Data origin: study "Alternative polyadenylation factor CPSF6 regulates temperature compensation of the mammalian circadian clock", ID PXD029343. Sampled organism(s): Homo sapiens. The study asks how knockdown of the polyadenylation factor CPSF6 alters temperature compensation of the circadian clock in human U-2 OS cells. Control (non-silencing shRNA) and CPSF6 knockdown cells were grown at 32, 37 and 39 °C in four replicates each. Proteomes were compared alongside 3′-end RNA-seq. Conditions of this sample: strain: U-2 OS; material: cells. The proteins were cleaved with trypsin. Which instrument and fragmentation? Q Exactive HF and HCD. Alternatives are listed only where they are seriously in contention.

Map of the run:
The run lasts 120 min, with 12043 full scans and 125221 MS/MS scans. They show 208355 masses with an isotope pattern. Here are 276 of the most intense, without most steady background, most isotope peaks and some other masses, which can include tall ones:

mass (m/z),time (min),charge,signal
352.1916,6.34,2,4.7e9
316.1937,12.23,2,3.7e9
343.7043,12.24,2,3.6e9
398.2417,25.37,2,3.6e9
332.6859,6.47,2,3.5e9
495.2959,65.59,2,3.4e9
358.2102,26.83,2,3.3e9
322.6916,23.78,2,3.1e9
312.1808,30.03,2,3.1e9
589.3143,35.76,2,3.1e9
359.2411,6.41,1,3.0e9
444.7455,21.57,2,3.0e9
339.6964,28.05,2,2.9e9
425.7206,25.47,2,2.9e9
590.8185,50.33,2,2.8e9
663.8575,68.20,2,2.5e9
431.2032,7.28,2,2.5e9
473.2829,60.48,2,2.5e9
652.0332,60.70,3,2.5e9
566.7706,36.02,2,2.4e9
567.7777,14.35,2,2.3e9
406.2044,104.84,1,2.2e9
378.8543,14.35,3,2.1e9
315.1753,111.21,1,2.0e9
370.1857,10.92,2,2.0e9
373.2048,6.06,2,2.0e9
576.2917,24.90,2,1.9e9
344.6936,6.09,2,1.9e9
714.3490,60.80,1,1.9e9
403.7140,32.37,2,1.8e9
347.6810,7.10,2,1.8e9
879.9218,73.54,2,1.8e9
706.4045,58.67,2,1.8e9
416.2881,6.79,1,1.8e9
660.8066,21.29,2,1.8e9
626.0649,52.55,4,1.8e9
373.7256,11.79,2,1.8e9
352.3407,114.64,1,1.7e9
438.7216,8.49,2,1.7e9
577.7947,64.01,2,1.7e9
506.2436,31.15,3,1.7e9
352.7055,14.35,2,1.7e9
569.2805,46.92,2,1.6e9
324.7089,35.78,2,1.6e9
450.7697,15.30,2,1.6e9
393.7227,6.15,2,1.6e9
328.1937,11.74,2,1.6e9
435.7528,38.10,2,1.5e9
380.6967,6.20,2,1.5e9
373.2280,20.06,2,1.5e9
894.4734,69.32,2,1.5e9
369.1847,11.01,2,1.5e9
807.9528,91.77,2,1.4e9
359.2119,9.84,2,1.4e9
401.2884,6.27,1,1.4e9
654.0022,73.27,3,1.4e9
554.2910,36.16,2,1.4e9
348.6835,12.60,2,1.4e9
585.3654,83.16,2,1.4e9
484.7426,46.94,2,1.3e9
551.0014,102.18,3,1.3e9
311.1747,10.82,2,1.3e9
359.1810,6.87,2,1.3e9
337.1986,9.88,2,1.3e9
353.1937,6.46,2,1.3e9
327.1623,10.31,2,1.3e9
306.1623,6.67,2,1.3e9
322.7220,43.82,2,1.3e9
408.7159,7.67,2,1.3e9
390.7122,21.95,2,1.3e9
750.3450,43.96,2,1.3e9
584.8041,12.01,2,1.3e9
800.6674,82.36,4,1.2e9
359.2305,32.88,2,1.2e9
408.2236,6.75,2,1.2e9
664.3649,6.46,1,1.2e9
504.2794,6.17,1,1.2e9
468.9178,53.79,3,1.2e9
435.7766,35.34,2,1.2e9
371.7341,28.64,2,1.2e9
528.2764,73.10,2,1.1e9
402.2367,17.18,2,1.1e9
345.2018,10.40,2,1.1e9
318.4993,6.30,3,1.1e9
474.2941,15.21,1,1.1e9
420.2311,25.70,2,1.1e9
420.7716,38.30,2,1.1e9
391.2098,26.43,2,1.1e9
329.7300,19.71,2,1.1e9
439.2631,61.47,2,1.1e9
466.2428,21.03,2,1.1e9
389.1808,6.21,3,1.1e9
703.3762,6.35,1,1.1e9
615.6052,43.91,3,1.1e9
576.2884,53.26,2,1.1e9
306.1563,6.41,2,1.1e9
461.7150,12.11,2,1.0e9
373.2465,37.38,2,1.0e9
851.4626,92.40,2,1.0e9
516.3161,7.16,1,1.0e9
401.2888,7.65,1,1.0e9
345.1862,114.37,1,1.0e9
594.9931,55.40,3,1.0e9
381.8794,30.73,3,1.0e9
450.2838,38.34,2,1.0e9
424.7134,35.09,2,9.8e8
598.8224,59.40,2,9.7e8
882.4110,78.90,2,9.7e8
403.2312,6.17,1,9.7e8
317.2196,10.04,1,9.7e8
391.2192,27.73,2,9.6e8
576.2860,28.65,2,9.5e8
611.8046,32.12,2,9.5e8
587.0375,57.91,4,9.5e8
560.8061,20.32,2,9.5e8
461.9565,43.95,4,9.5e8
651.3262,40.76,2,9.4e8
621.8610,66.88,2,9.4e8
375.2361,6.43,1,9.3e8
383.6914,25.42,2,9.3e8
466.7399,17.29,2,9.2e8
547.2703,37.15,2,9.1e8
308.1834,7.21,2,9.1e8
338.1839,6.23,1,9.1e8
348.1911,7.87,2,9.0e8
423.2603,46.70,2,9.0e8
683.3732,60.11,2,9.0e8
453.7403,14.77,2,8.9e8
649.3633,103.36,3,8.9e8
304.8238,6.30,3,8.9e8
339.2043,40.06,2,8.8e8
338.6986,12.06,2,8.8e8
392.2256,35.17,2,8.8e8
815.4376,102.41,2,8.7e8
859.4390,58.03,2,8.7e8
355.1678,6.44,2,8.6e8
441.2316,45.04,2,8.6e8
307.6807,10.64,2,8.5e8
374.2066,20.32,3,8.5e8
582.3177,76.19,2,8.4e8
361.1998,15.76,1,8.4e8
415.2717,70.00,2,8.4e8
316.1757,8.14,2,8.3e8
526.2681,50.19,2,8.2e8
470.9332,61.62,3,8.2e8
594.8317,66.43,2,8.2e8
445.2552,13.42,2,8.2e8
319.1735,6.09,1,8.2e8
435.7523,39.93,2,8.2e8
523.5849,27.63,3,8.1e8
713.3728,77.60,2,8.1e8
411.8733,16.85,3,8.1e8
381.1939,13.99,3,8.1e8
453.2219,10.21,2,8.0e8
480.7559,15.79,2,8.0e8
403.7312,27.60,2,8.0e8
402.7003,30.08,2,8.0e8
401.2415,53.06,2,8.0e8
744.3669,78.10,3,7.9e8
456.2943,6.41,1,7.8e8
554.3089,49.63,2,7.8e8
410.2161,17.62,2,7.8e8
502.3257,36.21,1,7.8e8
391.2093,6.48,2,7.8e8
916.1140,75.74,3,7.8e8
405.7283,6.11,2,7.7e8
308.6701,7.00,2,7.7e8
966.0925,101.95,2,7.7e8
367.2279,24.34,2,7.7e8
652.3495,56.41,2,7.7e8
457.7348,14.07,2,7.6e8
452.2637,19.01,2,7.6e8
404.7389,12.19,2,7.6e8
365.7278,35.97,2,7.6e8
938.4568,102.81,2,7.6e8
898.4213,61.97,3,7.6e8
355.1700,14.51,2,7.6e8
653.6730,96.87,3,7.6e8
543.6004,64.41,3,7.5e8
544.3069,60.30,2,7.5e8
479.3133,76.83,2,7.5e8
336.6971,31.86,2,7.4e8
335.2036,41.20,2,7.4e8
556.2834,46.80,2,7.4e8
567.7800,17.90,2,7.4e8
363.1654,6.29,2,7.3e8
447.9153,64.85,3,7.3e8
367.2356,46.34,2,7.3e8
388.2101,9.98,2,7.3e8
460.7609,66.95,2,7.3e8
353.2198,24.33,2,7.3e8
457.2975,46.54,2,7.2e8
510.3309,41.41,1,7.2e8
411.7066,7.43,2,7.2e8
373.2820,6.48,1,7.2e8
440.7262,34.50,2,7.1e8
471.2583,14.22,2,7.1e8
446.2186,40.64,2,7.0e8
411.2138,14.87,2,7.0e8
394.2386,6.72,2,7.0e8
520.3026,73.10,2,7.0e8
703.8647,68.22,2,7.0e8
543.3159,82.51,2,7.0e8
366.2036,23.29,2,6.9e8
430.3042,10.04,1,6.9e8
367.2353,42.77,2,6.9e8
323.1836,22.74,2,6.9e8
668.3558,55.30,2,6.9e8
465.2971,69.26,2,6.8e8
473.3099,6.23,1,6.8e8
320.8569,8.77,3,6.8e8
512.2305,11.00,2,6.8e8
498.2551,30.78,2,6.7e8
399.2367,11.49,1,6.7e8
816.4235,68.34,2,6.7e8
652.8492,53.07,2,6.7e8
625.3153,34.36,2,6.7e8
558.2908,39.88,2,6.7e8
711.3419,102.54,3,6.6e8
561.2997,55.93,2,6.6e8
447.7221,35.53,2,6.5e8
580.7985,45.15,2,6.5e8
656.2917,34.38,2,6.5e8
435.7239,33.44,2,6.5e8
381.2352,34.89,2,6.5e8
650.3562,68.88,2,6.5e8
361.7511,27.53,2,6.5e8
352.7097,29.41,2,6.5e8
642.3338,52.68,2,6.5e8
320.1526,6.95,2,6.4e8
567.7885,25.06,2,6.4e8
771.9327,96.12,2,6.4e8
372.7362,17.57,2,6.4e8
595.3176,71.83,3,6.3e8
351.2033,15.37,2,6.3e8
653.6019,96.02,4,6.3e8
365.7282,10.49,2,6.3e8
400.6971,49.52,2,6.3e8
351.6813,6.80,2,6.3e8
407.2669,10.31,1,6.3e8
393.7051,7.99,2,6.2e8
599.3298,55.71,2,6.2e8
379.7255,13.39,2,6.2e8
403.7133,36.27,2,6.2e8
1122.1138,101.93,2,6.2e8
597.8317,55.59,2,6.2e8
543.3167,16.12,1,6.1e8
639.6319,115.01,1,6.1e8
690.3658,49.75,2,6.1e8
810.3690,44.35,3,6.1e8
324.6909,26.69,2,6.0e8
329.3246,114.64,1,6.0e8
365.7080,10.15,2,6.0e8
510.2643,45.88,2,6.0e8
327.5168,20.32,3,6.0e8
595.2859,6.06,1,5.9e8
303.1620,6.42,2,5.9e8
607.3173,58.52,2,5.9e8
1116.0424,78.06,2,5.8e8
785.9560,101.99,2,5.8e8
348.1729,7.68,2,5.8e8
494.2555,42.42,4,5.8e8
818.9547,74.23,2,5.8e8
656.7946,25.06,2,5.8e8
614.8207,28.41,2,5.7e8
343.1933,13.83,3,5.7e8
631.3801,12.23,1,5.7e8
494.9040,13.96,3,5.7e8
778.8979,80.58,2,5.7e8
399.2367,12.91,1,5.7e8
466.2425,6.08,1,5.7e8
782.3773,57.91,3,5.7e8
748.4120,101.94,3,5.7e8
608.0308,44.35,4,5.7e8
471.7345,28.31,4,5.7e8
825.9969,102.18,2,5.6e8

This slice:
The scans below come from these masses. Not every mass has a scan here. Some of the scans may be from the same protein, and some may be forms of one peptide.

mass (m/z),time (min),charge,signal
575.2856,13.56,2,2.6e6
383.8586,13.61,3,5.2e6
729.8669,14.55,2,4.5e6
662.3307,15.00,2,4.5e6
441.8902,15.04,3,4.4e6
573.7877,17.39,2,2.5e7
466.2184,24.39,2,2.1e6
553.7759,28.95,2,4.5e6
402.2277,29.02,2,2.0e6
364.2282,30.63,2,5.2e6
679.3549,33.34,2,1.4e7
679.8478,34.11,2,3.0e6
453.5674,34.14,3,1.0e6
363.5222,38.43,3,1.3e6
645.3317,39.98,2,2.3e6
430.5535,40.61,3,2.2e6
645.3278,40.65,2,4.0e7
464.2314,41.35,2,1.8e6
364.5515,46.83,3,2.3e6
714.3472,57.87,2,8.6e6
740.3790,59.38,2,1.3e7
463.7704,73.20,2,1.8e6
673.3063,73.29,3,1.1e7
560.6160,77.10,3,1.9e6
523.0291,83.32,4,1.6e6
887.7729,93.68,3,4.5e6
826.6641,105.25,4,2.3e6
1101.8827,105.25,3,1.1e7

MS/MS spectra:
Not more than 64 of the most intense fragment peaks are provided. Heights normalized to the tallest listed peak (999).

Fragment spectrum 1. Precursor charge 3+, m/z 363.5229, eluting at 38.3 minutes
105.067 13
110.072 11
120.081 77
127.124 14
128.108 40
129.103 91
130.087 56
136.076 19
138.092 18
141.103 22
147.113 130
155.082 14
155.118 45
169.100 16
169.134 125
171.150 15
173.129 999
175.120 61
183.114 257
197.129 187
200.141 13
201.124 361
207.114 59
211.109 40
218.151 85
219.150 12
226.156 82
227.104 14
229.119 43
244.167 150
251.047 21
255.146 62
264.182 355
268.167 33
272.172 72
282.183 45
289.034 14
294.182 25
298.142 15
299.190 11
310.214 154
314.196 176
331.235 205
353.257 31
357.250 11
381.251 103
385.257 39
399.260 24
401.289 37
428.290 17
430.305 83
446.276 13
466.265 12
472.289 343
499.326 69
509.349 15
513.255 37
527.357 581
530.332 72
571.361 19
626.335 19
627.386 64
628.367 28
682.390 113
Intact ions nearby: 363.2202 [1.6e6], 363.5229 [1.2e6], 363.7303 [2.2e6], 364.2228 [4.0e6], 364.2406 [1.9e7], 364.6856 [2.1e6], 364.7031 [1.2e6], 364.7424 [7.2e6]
Proposed peptides:
#1 SFDLISHNR [60%]
#2 YDSQKTFAK isolated at M+1 [5%]
#3 another sequence or form [35%]
Peak identities (best match): 175.120 y1 | 513.255 y4 | 626.335 y5 | 207.114 a2 | 110.072 Imm-H | 120.081 Imm-F

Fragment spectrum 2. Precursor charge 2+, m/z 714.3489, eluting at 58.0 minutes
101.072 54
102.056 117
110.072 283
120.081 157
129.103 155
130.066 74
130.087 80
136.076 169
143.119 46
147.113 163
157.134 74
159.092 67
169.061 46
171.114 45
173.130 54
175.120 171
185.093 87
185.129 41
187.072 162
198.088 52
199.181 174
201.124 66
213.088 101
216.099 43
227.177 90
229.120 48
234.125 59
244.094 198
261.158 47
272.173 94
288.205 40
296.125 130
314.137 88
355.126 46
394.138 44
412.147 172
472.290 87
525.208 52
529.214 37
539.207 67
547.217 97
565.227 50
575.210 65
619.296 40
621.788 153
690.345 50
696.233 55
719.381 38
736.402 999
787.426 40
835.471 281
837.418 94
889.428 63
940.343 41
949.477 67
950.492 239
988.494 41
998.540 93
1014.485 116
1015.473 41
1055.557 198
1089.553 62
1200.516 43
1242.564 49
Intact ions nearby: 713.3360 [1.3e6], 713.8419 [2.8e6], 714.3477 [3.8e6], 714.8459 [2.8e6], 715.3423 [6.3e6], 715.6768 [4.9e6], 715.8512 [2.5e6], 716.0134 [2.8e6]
Proposed peptides:
#1 EGGEGYVPTSYLR [99%]
Peak identities: 175.120 y1 | 288.205 y2 | 736.402 y6 | 835.471 y7 | 998.540 y8 | 1055.557 y9 | 187.072 b2 | 244.094 b3 | 719.381 y6-NH3 | 169.061 b2-H2O | 355.126 b4-H2O | 412.147 b5-H2O | 575.210 b6-H2O | 102.056 a1 | 216.099 a3 | 136.076 Imm-Y

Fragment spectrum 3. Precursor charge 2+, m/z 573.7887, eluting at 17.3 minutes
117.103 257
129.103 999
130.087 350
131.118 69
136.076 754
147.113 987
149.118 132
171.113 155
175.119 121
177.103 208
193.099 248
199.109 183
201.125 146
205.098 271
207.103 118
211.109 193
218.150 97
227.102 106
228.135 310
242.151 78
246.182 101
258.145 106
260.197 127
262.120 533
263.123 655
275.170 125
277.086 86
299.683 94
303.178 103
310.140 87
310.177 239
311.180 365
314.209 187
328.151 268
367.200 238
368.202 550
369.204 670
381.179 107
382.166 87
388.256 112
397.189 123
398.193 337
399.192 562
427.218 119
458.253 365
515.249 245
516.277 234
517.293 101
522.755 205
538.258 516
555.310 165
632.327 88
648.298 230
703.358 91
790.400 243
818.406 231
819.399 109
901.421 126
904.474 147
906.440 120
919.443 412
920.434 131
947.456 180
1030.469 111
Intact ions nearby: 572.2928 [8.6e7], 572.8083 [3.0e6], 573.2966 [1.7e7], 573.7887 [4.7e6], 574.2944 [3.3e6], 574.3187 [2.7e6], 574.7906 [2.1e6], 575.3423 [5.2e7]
Proposed peptides:
#1 VQESADELQK [99%]
Peak identities: 147.113 y1 | 275.170 y2 | 388.256 y3 | 517.293 y4 | 632.327 y5 | 703.358 y6 | 790.400 y7 | 919.443 y8 | 228.135 b2 | 515.249 b5 | 129.103 y1-H2O | 130.087 y1-NH3 | 258.145 y2-NH3 | 901.421 y8-H2O | 1030.469 y9-NH3 | 211.109 b2-NH3

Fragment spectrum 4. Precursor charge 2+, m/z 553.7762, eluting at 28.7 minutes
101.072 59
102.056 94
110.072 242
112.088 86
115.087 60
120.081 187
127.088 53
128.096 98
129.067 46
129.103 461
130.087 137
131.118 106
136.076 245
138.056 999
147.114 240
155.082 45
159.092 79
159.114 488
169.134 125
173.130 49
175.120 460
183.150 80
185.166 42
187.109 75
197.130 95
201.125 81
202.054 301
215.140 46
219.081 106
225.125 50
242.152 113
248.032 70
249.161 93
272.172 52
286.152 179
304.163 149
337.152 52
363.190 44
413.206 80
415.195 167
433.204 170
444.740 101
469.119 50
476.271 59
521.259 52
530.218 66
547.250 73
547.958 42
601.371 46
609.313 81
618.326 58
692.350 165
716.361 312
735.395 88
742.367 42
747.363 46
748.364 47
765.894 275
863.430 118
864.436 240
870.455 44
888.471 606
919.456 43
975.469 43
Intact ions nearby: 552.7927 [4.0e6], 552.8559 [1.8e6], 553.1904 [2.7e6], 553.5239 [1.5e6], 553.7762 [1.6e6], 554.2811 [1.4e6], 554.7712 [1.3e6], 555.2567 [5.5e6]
Proposed peptides:
#1 AM(ox)PVSELTDK [99%]
Peak identities: 147.114 y1 | 363.190 y3 | 476.271 y4 | 692.350 y6 | 888.471 y8 | 444.740 y8++ | 219.081 b2 | 129.103 y1-H2O | 130.087 y1-NH3 | 870.455 y8-H2O | 155.082 b2-CH4SO | 102.056 Imm-E

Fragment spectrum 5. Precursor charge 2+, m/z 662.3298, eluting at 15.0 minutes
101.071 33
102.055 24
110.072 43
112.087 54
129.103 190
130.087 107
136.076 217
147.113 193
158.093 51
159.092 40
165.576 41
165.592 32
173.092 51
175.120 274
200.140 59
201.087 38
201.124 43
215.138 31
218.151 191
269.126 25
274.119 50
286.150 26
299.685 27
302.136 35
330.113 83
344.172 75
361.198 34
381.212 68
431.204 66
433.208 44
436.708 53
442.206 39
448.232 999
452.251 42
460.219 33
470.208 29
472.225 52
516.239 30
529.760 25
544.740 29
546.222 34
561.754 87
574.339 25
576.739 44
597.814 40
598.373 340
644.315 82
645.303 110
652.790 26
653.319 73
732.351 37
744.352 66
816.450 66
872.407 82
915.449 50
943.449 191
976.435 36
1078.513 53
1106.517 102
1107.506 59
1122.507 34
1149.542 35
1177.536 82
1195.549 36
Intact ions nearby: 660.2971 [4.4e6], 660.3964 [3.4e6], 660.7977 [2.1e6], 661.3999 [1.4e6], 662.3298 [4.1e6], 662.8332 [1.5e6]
Proposed peptides:
#1 ERTEVEQAYAK [90%]
Peak identities: 147.113 y1 | 218.151 y2 | 381.212 y3 | 452.251 y4 | 597.814 y10++ | 286.150 b2 | 516.239 b4 | 744.352 b6 | 872.407 b7 | 436.708 b7++ | 943.449 b8 | 472.225 b8++ | 1106.517 b9 | 1177.536 b10 | 129.103 y1-H2O | 130.087 y1-NH3 | 200.140 y2-H2O | 201.124 y2-NH3 | 269.126 b2-NH3 | 102.055 a1 | 915.449 a8 | 1078.513 a9 | 653.319 precursor-H2O++ | 101.071 Imm-Q | 112.087 Imm-R-NH3 | 136.076 Imm-Y

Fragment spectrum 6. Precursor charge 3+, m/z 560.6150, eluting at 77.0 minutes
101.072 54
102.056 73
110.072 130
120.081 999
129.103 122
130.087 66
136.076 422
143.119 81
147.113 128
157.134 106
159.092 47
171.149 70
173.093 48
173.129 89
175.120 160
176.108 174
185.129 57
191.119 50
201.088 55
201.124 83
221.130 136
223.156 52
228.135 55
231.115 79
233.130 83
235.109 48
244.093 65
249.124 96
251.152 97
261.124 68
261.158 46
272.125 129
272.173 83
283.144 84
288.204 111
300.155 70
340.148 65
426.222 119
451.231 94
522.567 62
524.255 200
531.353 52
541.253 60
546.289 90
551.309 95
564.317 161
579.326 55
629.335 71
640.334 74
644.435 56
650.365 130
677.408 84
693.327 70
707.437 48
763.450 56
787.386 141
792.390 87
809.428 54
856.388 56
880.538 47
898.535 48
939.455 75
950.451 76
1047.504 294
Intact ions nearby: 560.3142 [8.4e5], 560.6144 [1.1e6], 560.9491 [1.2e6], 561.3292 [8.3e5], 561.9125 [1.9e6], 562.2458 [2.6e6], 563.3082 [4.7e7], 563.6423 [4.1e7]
Proposed peptides:
#1 FTVDGIPYFVDHNR [99%]
Peak identities: 175.120 y1 | 426.222 y3 | 541.253 y4 | 787.386 y6 | 950.451 y7 | 1047.504 y8 | 524.255 y8++ | 249.124 b2 | 231.115 b2-H2O | 221.130 a2 | 173.129 int(TV-CO) | 201.124 int(TV) | 233.130 int(PY-CO) | 261.124 int(PY) | 272.125 int(VDG) | 110.072 Imm-H | 120.081 Imm-F | 136.076 Imm-Y

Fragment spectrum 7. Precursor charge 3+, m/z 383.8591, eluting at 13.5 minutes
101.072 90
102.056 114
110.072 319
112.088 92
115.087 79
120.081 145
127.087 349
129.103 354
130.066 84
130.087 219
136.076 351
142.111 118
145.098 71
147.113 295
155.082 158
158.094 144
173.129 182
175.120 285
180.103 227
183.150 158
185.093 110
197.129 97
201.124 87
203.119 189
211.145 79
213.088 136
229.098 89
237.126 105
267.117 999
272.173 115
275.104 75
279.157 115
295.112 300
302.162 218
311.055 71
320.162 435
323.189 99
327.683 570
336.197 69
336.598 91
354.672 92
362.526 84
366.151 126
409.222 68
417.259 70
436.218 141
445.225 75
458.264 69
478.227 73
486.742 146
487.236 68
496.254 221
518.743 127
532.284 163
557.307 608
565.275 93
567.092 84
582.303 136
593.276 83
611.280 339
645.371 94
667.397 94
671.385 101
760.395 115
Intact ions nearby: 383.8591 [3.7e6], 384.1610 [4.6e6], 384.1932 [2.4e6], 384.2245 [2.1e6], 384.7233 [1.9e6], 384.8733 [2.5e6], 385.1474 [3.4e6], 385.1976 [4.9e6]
Proposed peptides:
#1 LM(ox)EDLDRNK [90%]
Peak identities: 147.113 y1 | 417.259 y3 | 532.284 y4 | 645.371 y5 | 323.189 y5++ | 760.395 y6 | 445.225 y7++ | 518.743 y8++ | 129.103 y1-H2O | 130.087 y1-NH3 | 436.218 y7-H2O++ | 486.742 y8-CH4SO++ | 197.129 b2-CH4SO | 362.526 precursor-CH4SO+++ | 102.056 Imm-E | 112.088 Imm-R-NH3

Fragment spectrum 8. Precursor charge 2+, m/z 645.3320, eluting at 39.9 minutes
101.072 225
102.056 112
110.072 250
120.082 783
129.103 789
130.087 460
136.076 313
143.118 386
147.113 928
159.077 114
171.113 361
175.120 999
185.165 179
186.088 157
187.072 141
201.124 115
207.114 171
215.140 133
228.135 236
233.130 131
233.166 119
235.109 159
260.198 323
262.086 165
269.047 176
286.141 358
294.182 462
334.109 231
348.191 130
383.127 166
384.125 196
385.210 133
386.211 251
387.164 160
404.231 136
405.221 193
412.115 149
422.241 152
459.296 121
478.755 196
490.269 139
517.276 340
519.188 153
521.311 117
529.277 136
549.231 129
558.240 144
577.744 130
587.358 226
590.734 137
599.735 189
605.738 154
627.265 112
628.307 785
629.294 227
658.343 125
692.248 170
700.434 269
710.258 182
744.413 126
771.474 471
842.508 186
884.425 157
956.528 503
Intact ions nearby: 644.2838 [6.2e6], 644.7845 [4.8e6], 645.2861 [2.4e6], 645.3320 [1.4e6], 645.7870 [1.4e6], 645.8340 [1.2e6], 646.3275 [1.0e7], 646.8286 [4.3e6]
Proposed peptides:
#1 DAM(ox)NAAIQQAIK [99%]
Peak identities: 147.113 y1 | 260.198 y2 | 459.296 y4 | 587.358 y5 | 700.434 y6 | 771.474 y7 | 842.508 y8 | 187.072 b2 | 334.109 b3 | 519.188 b5 | 129.103 y1-H2O | 130.087 y1-NH3 | 159.077 a2 | 101.072 Imm-Q

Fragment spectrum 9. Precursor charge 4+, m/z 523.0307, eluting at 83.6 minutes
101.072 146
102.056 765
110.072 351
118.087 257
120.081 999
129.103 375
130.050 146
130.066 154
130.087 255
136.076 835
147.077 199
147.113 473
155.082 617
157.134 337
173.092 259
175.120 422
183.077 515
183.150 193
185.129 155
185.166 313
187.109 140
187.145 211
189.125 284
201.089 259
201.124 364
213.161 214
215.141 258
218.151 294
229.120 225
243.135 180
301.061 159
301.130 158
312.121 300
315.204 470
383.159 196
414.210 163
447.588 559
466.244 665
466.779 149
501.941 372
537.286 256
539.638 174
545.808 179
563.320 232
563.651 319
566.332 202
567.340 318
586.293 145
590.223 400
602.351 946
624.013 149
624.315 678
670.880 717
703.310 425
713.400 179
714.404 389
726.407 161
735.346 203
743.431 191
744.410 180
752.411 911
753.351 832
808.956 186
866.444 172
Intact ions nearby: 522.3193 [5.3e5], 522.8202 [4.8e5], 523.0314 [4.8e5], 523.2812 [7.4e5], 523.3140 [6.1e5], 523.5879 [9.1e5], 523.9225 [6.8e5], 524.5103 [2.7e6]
Proposed peptides: no reliable match

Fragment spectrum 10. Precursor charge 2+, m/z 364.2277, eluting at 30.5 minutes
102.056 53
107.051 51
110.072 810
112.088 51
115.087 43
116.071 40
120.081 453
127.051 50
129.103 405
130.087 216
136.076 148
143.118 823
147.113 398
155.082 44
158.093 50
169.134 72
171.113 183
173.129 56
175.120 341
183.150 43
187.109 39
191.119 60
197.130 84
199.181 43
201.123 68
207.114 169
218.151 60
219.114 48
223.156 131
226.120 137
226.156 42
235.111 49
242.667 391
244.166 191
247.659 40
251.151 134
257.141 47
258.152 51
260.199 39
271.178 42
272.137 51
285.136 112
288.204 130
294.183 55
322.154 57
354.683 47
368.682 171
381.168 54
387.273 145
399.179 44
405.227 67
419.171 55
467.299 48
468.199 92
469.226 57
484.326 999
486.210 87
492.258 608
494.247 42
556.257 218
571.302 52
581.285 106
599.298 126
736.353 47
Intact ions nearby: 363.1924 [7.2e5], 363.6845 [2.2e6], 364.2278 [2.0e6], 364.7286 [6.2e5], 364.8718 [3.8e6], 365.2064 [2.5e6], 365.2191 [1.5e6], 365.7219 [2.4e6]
Proposed peptides:
#1 GSVPVLR [95%]
Peak identities: 175.120 y1 | 288.204 y2 | 387.273 y3 | 484.326 y4 | 242.667 y4++ | 158.093 y1-NH3 | 271.178 y2-NH3 | 467.299 y4-NH3 | 127.051 b2-H2O | 226.120 b3-H2O | 112.088 Imm-R-NH3
Another precursor seems to contribute: HFNSLHIPK [z=3] - 147.113 y1 | 244.166 y2 | 285.136 b2 | 399.179 b3 | 486.210 b4 | 599.298 b5 | 736.353 b6

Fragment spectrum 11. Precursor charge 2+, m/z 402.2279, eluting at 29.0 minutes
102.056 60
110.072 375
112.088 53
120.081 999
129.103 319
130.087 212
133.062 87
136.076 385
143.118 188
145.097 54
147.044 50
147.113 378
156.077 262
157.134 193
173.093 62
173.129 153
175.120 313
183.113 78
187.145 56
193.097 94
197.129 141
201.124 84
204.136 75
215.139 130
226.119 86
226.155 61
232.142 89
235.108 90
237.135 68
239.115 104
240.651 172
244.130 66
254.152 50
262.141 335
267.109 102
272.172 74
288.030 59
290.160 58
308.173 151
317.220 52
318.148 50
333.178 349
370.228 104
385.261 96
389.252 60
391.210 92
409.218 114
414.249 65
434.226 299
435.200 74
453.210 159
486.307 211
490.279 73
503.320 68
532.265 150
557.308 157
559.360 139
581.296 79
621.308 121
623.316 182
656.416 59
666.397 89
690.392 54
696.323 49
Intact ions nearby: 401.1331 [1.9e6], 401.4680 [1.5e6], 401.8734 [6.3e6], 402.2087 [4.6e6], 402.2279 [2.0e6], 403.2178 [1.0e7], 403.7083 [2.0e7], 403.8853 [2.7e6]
Proposed peptides:
#1 M(ox)GITPLR [90%]
Peak identities: 175.120 y1 | 385.261 y3 | 486.307 y4 | 656.416 y6 | 318.148 b3 | 254.152 b3-CH4SO | 290.160 a3 | 370.228 precursor-CH4SO++ | 112.088 Imm-R-NH3
Another precursor seems to contribute: AVHTVDFTADK [z=3] - 147.113 y1 | 262.141 y2 | 308.173 b3 | 333.178 y3 | 434.226 y4 | 581.296 y5 | 623.316 b6 | 696.323 y6

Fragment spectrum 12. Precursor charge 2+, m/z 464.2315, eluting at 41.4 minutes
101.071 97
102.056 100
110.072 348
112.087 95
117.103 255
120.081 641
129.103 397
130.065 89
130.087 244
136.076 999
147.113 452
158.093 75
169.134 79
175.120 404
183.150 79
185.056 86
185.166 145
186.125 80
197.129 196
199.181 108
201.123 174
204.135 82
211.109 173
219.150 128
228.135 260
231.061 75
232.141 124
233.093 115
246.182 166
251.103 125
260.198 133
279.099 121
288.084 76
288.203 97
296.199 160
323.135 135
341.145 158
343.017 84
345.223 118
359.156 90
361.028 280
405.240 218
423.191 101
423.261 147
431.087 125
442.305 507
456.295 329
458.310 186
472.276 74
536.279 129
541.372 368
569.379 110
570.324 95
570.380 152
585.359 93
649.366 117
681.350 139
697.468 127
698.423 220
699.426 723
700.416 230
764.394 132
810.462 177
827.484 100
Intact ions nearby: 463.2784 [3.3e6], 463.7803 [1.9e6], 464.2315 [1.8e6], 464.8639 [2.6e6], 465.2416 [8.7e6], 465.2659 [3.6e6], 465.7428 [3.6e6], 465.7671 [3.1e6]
Proposed peptides:
#1 YDILM(ox)EK [99%]
Peak identities: 147.113 y1 | 423.191 y3 | 536.279 y4 | 649.366 y5 | 764.394 y6 | 279.099 b2 | 129.103 y1-H2O | 130.087 y1-NH3 | 472.276 y4-CH4SO | 251.103 a2 | 102.056 Imm-E | 136.076 Imm-Y

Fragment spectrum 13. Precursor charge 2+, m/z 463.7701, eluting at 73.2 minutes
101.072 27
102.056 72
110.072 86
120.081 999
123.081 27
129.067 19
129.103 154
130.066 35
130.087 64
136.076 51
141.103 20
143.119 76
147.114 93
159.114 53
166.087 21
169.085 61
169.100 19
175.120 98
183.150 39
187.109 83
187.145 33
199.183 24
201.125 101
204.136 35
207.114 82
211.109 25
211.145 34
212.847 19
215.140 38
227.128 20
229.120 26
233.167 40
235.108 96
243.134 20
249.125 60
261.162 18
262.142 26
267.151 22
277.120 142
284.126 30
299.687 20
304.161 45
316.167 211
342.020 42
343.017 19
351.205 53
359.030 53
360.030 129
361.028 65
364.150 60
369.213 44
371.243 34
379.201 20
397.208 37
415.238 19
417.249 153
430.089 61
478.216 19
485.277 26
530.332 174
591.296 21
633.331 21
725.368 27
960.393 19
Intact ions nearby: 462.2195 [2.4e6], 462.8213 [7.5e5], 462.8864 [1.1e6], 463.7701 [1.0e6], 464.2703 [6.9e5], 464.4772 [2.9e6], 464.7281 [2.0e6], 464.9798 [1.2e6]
Proposed peptides:
#1 (pyro)-QATLLLER [90%]
Peak identities: 175.120 y1 | 304.161 y2 | 417.249 y3 | 530.332 y4 | 284.126 b3 | 397.208 b4 | 379.201 b4-H2O | 369.213 a4 | 101.072 Imm-Q | 102.056 Imm-E

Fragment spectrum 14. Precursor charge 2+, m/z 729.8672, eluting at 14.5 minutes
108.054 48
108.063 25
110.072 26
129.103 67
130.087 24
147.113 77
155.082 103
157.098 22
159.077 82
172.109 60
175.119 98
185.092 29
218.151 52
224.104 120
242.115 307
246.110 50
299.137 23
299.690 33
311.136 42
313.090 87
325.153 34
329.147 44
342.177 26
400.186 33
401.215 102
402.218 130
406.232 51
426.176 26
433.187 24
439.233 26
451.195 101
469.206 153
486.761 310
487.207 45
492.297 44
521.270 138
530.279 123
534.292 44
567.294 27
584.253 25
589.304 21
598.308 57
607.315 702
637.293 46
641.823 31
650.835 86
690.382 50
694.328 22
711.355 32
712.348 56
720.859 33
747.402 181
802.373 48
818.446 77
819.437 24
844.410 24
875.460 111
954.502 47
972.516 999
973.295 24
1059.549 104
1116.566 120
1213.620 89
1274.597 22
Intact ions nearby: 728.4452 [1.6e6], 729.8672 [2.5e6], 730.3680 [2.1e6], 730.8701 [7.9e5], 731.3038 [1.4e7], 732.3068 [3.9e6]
Proposed peptides:
#1 TGSPGSPGAGGVQSTAK [99%]
Peak identities: 147.113 y1 | 218.151 y2 | 406.232 y4 | 534.292 y5 | 690.382 y7 | 747.402 y8 | 818.446 y9 | 875.460 y10 | 972.516 y11 | 486.761 y11++ | 1059.549 y12 | 530.279 y12++ | 1116.566 y13 | 1213.620 y14 | 607.315 y14++ | 650.835 y15++ | 159.077 b2 | 246.110 b3 | 400.186 b5 | 129.103 y1-H2O | 130.087 y1-NH3 | 401.215 y9-NH3++ | 954.502 y11-H2O | 521.270 y12-H2O++ | 598.308 y14-H2O++ | 641.823 y15-H2O++ | 325.153 b4-H2O | 469.206 b6-H2O | 694.328 b9-H2O | 720.859 precursor-H2O++ | 155.082 int(PG) | 157.098 int(GV) | 185.092 int(SP) | 224.104 int(GSP-H2O) | 242.115 int(GSP) | 299.137 int(GSPG) | 329.147 int(SPGS) | 342.177 int(GGVQ) | 439.233 int(PGAGGV)

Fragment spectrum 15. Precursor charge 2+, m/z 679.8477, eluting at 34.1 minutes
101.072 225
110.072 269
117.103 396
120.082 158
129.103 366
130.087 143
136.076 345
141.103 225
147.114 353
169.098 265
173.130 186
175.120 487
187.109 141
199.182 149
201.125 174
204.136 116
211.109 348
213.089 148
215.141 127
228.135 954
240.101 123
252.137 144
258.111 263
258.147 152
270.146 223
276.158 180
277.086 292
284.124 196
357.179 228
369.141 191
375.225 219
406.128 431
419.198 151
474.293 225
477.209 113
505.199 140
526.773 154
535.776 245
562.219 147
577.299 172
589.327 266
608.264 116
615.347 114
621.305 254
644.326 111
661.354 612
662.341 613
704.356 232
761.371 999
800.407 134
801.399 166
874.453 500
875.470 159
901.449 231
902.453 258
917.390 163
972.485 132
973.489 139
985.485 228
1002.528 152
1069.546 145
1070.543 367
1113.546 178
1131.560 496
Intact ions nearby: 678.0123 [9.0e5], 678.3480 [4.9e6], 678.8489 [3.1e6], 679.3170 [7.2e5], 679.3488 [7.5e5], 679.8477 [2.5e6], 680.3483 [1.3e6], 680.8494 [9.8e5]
Proposed peptides:
#1 VQEQLGN(deam)DVVEK [98%]
Peak identities: 147.114 y1 | 276.158 y2 | 375.225 y3 | 474.293 y4 | 589.327 y5 | 704.356 y6 | 761.371 y7 | 874.453 y8 | 1002.528 y9 | 1131.560 y10 | 228.135 b2 | 357.179 b3 | 129.103 y1-H2O | 130.087 y1-NH3 | 258.147 y2-H2O | 985.485 y9-NH3 | 1113.546 y10-H2O | 621.305 y11-H2O++ | 211.109 b2-NH3 | 101.072 Imm-Q

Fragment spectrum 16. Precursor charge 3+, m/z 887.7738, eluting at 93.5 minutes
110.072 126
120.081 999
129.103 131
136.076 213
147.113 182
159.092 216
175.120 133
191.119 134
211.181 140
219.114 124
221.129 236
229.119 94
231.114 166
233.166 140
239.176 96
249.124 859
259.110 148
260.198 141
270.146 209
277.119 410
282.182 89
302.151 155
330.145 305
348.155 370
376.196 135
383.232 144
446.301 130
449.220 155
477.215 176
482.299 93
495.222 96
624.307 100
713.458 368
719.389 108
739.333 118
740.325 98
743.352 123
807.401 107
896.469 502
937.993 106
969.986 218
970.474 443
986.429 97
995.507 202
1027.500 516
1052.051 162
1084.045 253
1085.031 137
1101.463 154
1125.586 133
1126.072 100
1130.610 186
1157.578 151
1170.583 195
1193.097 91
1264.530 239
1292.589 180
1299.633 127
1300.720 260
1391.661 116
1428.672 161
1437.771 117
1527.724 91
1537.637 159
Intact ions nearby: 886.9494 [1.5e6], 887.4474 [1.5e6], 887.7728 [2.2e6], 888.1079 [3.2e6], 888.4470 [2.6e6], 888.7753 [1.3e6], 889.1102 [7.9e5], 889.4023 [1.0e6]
Proposed peptides:
#1 EFAFIDM(ox)PDAAHGISSQDGPLSVLK [99%]
Peak identities: 147.113 y1 | 260.198 y2 | 446.301 y4 | 713.458 y7 | 1130.610 y11 | 1300.720 y13 | 1437.771 y14 | 719.389 y14++ | 896.469 y18++ | 969.986 y19++ | 1027.500 y20++ | 1084.045 y21++ | 1157.578 y22++ | 1193.097 y23++ | 277.119 b2 | 348.155 b3 | 495.222 b4 | 129.103 y1-H2O | 937.993 y19-CH4SO++ | 995.507 y20-CH4SO++ | 1052.051 y21-CH4SO++ | 259.110 b2-H2O | 330.145 b3-H2O | 477.215 b4-H2O | 249.124 a2 | 191.119 int(FA-CO) | 219.114 int(FA) | 229.119 int(ID) | 110.072 Imm-H | 120.081 Imm-F
Another precursor seems to contribute: TFVEESIYNEFLER [z=2] - 175.120 y1 | 807.401 y6 | 1170.583 y9 | 1299.633 y10 | 1428.672 y11

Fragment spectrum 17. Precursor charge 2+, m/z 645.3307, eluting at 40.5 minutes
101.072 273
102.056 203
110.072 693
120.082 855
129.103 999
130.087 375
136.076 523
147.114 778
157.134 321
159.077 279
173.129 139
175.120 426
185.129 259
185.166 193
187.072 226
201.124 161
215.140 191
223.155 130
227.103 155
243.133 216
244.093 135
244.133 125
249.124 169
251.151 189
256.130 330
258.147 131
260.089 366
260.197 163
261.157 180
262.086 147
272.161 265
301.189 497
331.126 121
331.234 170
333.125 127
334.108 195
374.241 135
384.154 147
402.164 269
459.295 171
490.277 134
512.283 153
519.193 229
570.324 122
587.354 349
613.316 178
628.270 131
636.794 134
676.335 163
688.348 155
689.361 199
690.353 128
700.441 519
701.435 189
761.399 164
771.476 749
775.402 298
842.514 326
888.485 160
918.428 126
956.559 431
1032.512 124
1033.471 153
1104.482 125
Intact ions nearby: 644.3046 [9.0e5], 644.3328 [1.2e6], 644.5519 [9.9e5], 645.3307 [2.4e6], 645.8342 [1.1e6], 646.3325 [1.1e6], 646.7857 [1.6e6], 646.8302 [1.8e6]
The same precursor as scan 8. The peaks in common include scan 8's b5, y1, y2, y4, y5, y6, y7 and y8.
Proposed peptides:
#1 DAM(ox)NAAIQQAIK [99%]
Peak identities: 147.114 y1 | 260.197 y2 | 331.234 y3 | 459.295 y4 | 587.354 y5 | 700.441 y6 | 771.476 y7 | 842.514 y8 | 956.559 y9 | 187.072 b2 | 334.108 b3 | 519.193 b5 | 129.103 y1-H2O | 130.087 y1-NH3 | 570.324 y5-NH3 | 384.154 b4-CH4SO | 159.077 a2 | 333.125 int(AM(ox)N) | 101.072 Imm-Q

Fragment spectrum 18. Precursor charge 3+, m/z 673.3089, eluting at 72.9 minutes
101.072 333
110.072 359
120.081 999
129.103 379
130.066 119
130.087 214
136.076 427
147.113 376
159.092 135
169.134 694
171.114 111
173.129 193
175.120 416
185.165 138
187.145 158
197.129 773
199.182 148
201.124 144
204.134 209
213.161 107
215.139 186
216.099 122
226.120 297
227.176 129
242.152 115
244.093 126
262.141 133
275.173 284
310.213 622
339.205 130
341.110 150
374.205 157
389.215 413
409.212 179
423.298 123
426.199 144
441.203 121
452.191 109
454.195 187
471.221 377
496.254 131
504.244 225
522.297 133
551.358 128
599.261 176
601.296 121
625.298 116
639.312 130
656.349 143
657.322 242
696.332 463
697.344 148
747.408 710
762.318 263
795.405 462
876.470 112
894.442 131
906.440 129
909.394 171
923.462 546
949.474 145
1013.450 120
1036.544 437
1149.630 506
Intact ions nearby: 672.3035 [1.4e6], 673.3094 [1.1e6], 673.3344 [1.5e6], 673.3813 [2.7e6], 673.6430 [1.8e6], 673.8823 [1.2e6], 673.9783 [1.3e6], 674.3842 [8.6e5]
Proposed peptides:
#1 DQAHFYFSQM(ox)PQIFDK [99%]
Peak identities: 147.113 y1 | 262.141 y2 | 409.212 y3 | 522.297 y4 | 747.408 y6 | 374.205 y6++ | 894.442 y7 | 244.093 b2 | 452.191 b4 | 599.261 b5 | 762.318 b6 | 909.394 b7 | 129.103 y1-H2O | 130.087 y1-NH3 | 216.099 a2 | 339.205 int(PQI) | 504.244 int(QIFD) | 601.296 int(PQIFD) | 101.072 Imm-Q | 110.072 Imm-H | 120.081 Imm-F | 136.076 Imm-Y

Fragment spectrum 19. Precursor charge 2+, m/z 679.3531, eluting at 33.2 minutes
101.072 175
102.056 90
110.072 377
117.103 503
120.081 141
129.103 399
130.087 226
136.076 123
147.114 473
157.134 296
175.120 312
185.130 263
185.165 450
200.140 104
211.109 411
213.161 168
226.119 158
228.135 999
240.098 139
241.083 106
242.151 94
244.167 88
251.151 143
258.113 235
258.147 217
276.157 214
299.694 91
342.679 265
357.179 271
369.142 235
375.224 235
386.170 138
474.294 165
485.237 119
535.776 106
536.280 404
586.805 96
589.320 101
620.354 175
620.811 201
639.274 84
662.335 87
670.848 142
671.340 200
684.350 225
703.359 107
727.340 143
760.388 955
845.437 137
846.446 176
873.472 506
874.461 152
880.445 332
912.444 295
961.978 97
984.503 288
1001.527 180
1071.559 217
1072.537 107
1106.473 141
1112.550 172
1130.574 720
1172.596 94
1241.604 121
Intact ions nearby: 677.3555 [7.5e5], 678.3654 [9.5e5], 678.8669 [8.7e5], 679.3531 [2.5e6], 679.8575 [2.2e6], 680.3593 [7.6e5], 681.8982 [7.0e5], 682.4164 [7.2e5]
Relative to scan 15, this peptide measures about 0.99 Da lighter. Shared peaks include scan 15's b2, b3, y1, y2, y3, y4 and y5. Moved by the same mass: that scan's y6 to 703.359, y7 to 760.388, y8 to 873.472, y9 to 1001.527, y10 to 1130.574.
Proposed peptides:
#1 VQEQLGNDVVEK [99%]
Peak identities: 147.114 y1 | 276.157 y2 | 375.224 y3 | 474.294 y4 | 589.320 y5 | 703.359 y6 | 760.388 y7 | 873.472 y8 | 1001.527 y9 | 1130.574 y10 | 228.135 b2 | 357.179 b3 | 485.237 b4 | 129.103 y1-H2O | 130.087 y1-NH3 | 258.147 y2-H2O | 984.503 y9-NH3 | 1112.550 y10-H2O | 1241.604 y11-NH3 | 620.811 y11-H2O++ | 211.109 b2-NH3 | 200.140 a2 | 670.848 precursor-NH3++ | 242.151 int(QL) | 386.170 int(QEQ) | 101.072 Imm-Q | 102.056 Imm-E

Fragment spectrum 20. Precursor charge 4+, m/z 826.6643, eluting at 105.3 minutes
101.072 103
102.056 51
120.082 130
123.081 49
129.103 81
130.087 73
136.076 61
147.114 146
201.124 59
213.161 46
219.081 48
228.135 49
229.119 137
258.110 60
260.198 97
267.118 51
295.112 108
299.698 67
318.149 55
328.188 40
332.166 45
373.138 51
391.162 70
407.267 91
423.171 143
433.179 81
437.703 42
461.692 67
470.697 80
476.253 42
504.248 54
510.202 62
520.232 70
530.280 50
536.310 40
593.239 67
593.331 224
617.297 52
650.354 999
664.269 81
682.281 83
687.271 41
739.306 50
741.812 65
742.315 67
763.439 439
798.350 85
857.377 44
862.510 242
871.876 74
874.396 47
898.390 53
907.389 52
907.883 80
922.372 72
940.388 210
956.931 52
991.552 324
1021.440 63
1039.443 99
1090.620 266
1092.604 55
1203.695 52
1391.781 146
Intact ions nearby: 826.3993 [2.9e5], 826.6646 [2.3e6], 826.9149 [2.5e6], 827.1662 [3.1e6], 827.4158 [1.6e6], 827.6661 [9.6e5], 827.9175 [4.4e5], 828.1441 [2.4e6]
Proposed peptides:
#1 M(ox)FQSTAGSGGVQEDALM(ox)AVSTLVEVLGGEFLK [99%]
Peak identities: 147.114 y1 | 260.198 y2 | 407.267 y3 | 536.310 y4 | 593.331 y5 | 650.354 y6 | 763.439 y7 | 862.510 y8 | 991.552 y9 | 1090.620 y10 | 1203.695 y11 | 1391.781 y13 | 295.112 b2 | 423.171 b3 | 510.202 b4 | 739.306 b7 | 940.388 b10 | 129.103 y1-H2O | 130.087 y1-NH3 | 593.239 b5-H2O | 922.372 b10-H2O | 1021.440 b11-H2O | 267.118 a2 | 201.124 int(VE-CO) | 213.161 int(LV) | 219.081 int(M(ox)A) | 228.135 int(VQ) | 229.119 int(VE) | 258.110 int(QE) | 318.149 int(M(ox)AV) | 328.188 int(VEV) | 332.166 int(ALM(ox)) | 373.138 int(QED) | 391.162 int(GGEF) | 101.072 Imm-Q | 102.056 Imm-E | 120.082 Imm-F

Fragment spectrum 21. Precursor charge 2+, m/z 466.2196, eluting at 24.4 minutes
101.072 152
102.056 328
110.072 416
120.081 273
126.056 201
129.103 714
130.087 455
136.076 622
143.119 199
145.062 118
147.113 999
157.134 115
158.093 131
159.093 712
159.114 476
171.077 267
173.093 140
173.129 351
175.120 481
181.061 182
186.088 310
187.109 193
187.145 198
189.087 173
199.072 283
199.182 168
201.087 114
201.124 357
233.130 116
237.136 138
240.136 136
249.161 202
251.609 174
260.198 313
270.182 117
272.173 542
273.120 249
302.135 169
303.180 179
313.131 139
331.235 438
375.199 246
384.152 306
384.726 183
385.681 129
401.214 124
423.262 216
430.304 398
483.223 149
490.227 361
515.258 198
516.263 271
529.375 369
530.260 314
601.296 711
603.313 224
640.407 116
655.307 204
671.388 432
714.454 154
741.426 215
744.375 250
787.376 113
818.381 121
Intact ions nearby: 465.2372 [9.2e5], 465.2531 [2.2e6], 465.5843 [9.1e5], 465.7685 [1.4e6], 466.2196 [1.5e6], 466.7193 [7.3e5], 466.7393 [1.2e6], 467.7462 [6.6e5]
Proposed peptides:
#1 GSWAEEPR [99%]
Peak identities: 175.120 y1 | 272.173 y2 | 401.214 y3 | 530.260 y4 | 601.296 y5 | 787.376 y6 | 145.062 b2 | 158.093 y1-NH3 | 385.681 y6-NH3++ | 313.131 b3-H2O | 102.056 Imm-E | 159.093 Imm-W
Another precursor seems to contribute: ESGQVVAIK [z=2] - 147.113 y1 | 260.198 y2 | 331.235 y3 | 430.304 y4 | 529.375 y5 | 714.454 y7

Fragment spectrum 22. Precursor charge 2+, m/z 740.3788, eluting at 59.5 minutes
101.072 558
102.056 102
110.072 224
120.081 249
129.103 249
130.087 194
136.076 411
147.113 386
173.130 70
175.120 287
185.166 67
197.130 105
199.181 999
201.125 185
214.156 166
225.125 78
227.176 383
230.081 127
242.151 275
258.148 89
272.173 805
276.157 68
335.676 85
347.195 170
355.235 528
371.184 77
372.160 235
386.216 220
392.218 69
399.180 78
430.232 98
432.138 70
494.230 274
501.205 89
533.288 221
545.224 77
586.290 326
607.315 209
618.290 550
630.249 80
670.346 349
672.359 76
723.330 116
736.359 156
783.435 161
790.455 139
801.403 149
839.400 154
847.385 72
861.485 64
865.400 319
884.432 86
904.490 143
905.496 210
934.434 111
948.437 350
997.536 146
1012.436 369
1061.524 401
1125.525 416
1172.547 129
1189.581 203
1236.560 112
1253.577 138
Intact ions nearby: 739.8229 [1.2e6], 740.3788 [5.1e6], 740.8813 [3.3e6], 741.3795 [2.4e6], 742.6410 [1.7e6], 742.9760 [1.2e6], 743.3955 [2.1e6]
Proposed peptides:
#1 LIQLM(ox)EEIM(ox)AEK [99%]
Peak identities: 147.113 y1 | 276.157 y2 | 347.195 y3 | 494.230 y4 | 607.315 y5 | 736.359 y6 | 865.400 y7 | 1012.436 y8 | 1125.525 y9 | 1253.577 y10 | 227.176 b2 | 355.235 b3 | 129.103 y1-H2O | 130.087 y1-NH3 | 258.148 y2-H2O | 430.232 y4-CH4SO | 672.359 y6-CH4SO | 801.403 y7-CH4SO | 847.385 y7-H2O | 948.437 y8-CH4SO | 1061.524 y9-CH4SO | 1189.581 y10-CH4SO | 1236.560 y10-NH3 | 618.290 y10-H2O++ | 199.181 a2 | 101.072 Imm-Q | 102.056 Imm-E

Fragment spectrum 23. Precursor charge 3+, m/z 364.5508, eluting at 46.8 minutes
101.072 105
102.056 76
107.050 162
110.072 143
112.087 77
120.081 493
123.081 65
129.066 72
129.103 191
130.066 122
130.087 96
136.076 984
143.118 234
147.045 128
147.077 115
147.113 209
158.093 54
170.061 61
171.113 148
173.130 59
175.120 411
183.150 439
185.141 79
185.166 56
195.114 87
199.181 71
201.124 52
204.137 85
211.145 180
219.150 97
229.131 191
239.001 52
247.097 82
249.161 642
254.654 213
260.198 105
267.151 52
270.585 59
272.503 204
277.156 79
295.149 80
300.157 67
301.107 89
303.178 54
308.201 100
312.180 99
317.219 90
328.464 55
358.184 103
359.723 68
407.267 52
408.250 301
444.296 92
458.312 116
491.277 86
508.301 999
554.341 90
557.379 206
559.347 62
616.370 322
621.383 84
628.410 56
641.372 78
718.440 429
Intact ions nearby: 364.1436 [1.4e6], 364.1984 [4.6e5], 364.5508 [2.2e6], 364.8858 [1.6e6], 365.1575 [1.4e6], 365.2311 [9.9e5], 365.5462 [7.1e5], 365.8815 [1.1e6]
Proposed peptides:
#1 YIPPIPVHR [99%]
Peak identities: 175.120 y1 | 312.180 y2 | 508.301 y4 | 254.654 y4++ | 621.383 y5 | 718.440 y6 | 359.723 y6++ | 408.250 y7++ | 272.503 y7+++ | 277.156 b2 | 158.093 y1-NH3 | 491.277 y4-NH3 | 249.161 a2 | 183.150 int(IP-CO) | 195.114 int(PP) | 211.145 int(IP) | 308.201 int(IPP) | 407.267 int(PIPV) | 110.072 Imm-H | 112.087 Imm-R-NH3 | 136.076 Imm-Y

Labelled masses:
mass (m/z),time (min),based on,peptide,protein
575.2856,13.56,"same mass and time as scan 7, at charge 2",LM(ox)EDLDRNK,S100A6
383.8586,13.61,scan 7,LM(ox)EDLDRNK,S100A6
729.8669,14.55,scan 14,TGSPGSPGAGGVQSTAK,DYNC1LI2
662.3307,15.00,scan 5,ERTEVEQAYAK,TRIP10
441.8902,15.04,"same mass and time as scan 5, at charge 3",ERTEVEQAYAK,TRIP10
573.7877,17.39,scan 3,VQESADELQK,ARF5
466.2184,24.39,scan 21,GSWAEEPR,LOXL4
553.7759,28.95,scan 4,AM(ox)PVSELTDK,ARF5
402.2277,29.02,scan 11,M(ox)GITPLR,GTF3C1 (or a close relative)
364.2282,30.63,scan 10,GSVPVLR,POLD1
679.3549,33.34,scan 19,VQEQLGNDVVEK,PMM2
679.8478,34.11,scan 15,VQEQLGN(deam)DVVEK,PMM2
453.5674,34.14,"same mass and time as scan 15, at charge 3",VQEQLGN(deam)DVVEK,PMM2
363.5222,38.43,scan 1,SFDLISHNR (uncertain),"ASAP1, if the peptide is right"
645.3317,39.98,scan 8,DAM(ox)NAAIQQAIK,ZNF622
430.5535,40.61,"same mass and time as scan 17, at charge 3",DAM(ox)NAAIQQAIK,ZNF622
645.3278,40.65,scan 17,DAM(ox)NAAIQQAIK,ZNF622
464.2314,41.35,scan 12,YDILM(ox)EK,GTF3C1
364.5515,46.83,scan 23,YIPPIPVHR,GTF3C1
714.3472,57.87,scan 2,EGGEGYVPTSYLR,TRIP10
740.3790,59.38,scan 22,LIQLM(ox)EEIM(ox)AEK,DDX17
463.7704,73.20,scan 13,(pyro)-QATLLLER,GSDME
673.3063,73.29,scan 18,DQAHFYFSQM(ox)PQIFDK,TRIP10
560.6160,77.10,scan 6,FTVDGIPYFVDHNR,ITCH
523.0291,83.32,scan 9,unknown,-
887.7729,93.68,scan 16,EFAFIDM(ox)PDAAHGISSQDGPLSVLK,GSDME
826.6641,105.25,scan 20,M(ox)FQSTAGSGGVQEDALM(ox)AVSTLVEVLGGEFLK,KPNB1
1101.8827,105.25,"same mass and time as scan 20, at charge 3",M(ox)FQSTAGSGGVQEDALM(ox)AVSTLVEVLGGEFLK,KPNB1

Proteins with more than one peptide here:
- Scans 2, 5 and 18: 3 peptides of Cdc42-interacting protein 4 (TRIP10, Q15642). These scans cover residues 34-44, 200-215 and 585-597 of its 601 residues.
- Scans 3 and 4: 2 peptides of ADP-ribosylation factor 5 (ARF5, P84085). These scans cover residues 100-109 and 133-142 of its 180 residues.
- Scans 11, 12 and 23: 3 peptides of General transcription factor 3C polypeptide 1 (GTF3C1, Q12789). These scans cover residues 255-261, 771-777 and 888-896 of its 2109 residues. 1 of the peptides could also come from a close relative.
- Scans 13 and 16: 2 peptides of Gasdermin-E (GSDME, O60443). These scans cover residues 262-294 of its 496 residues.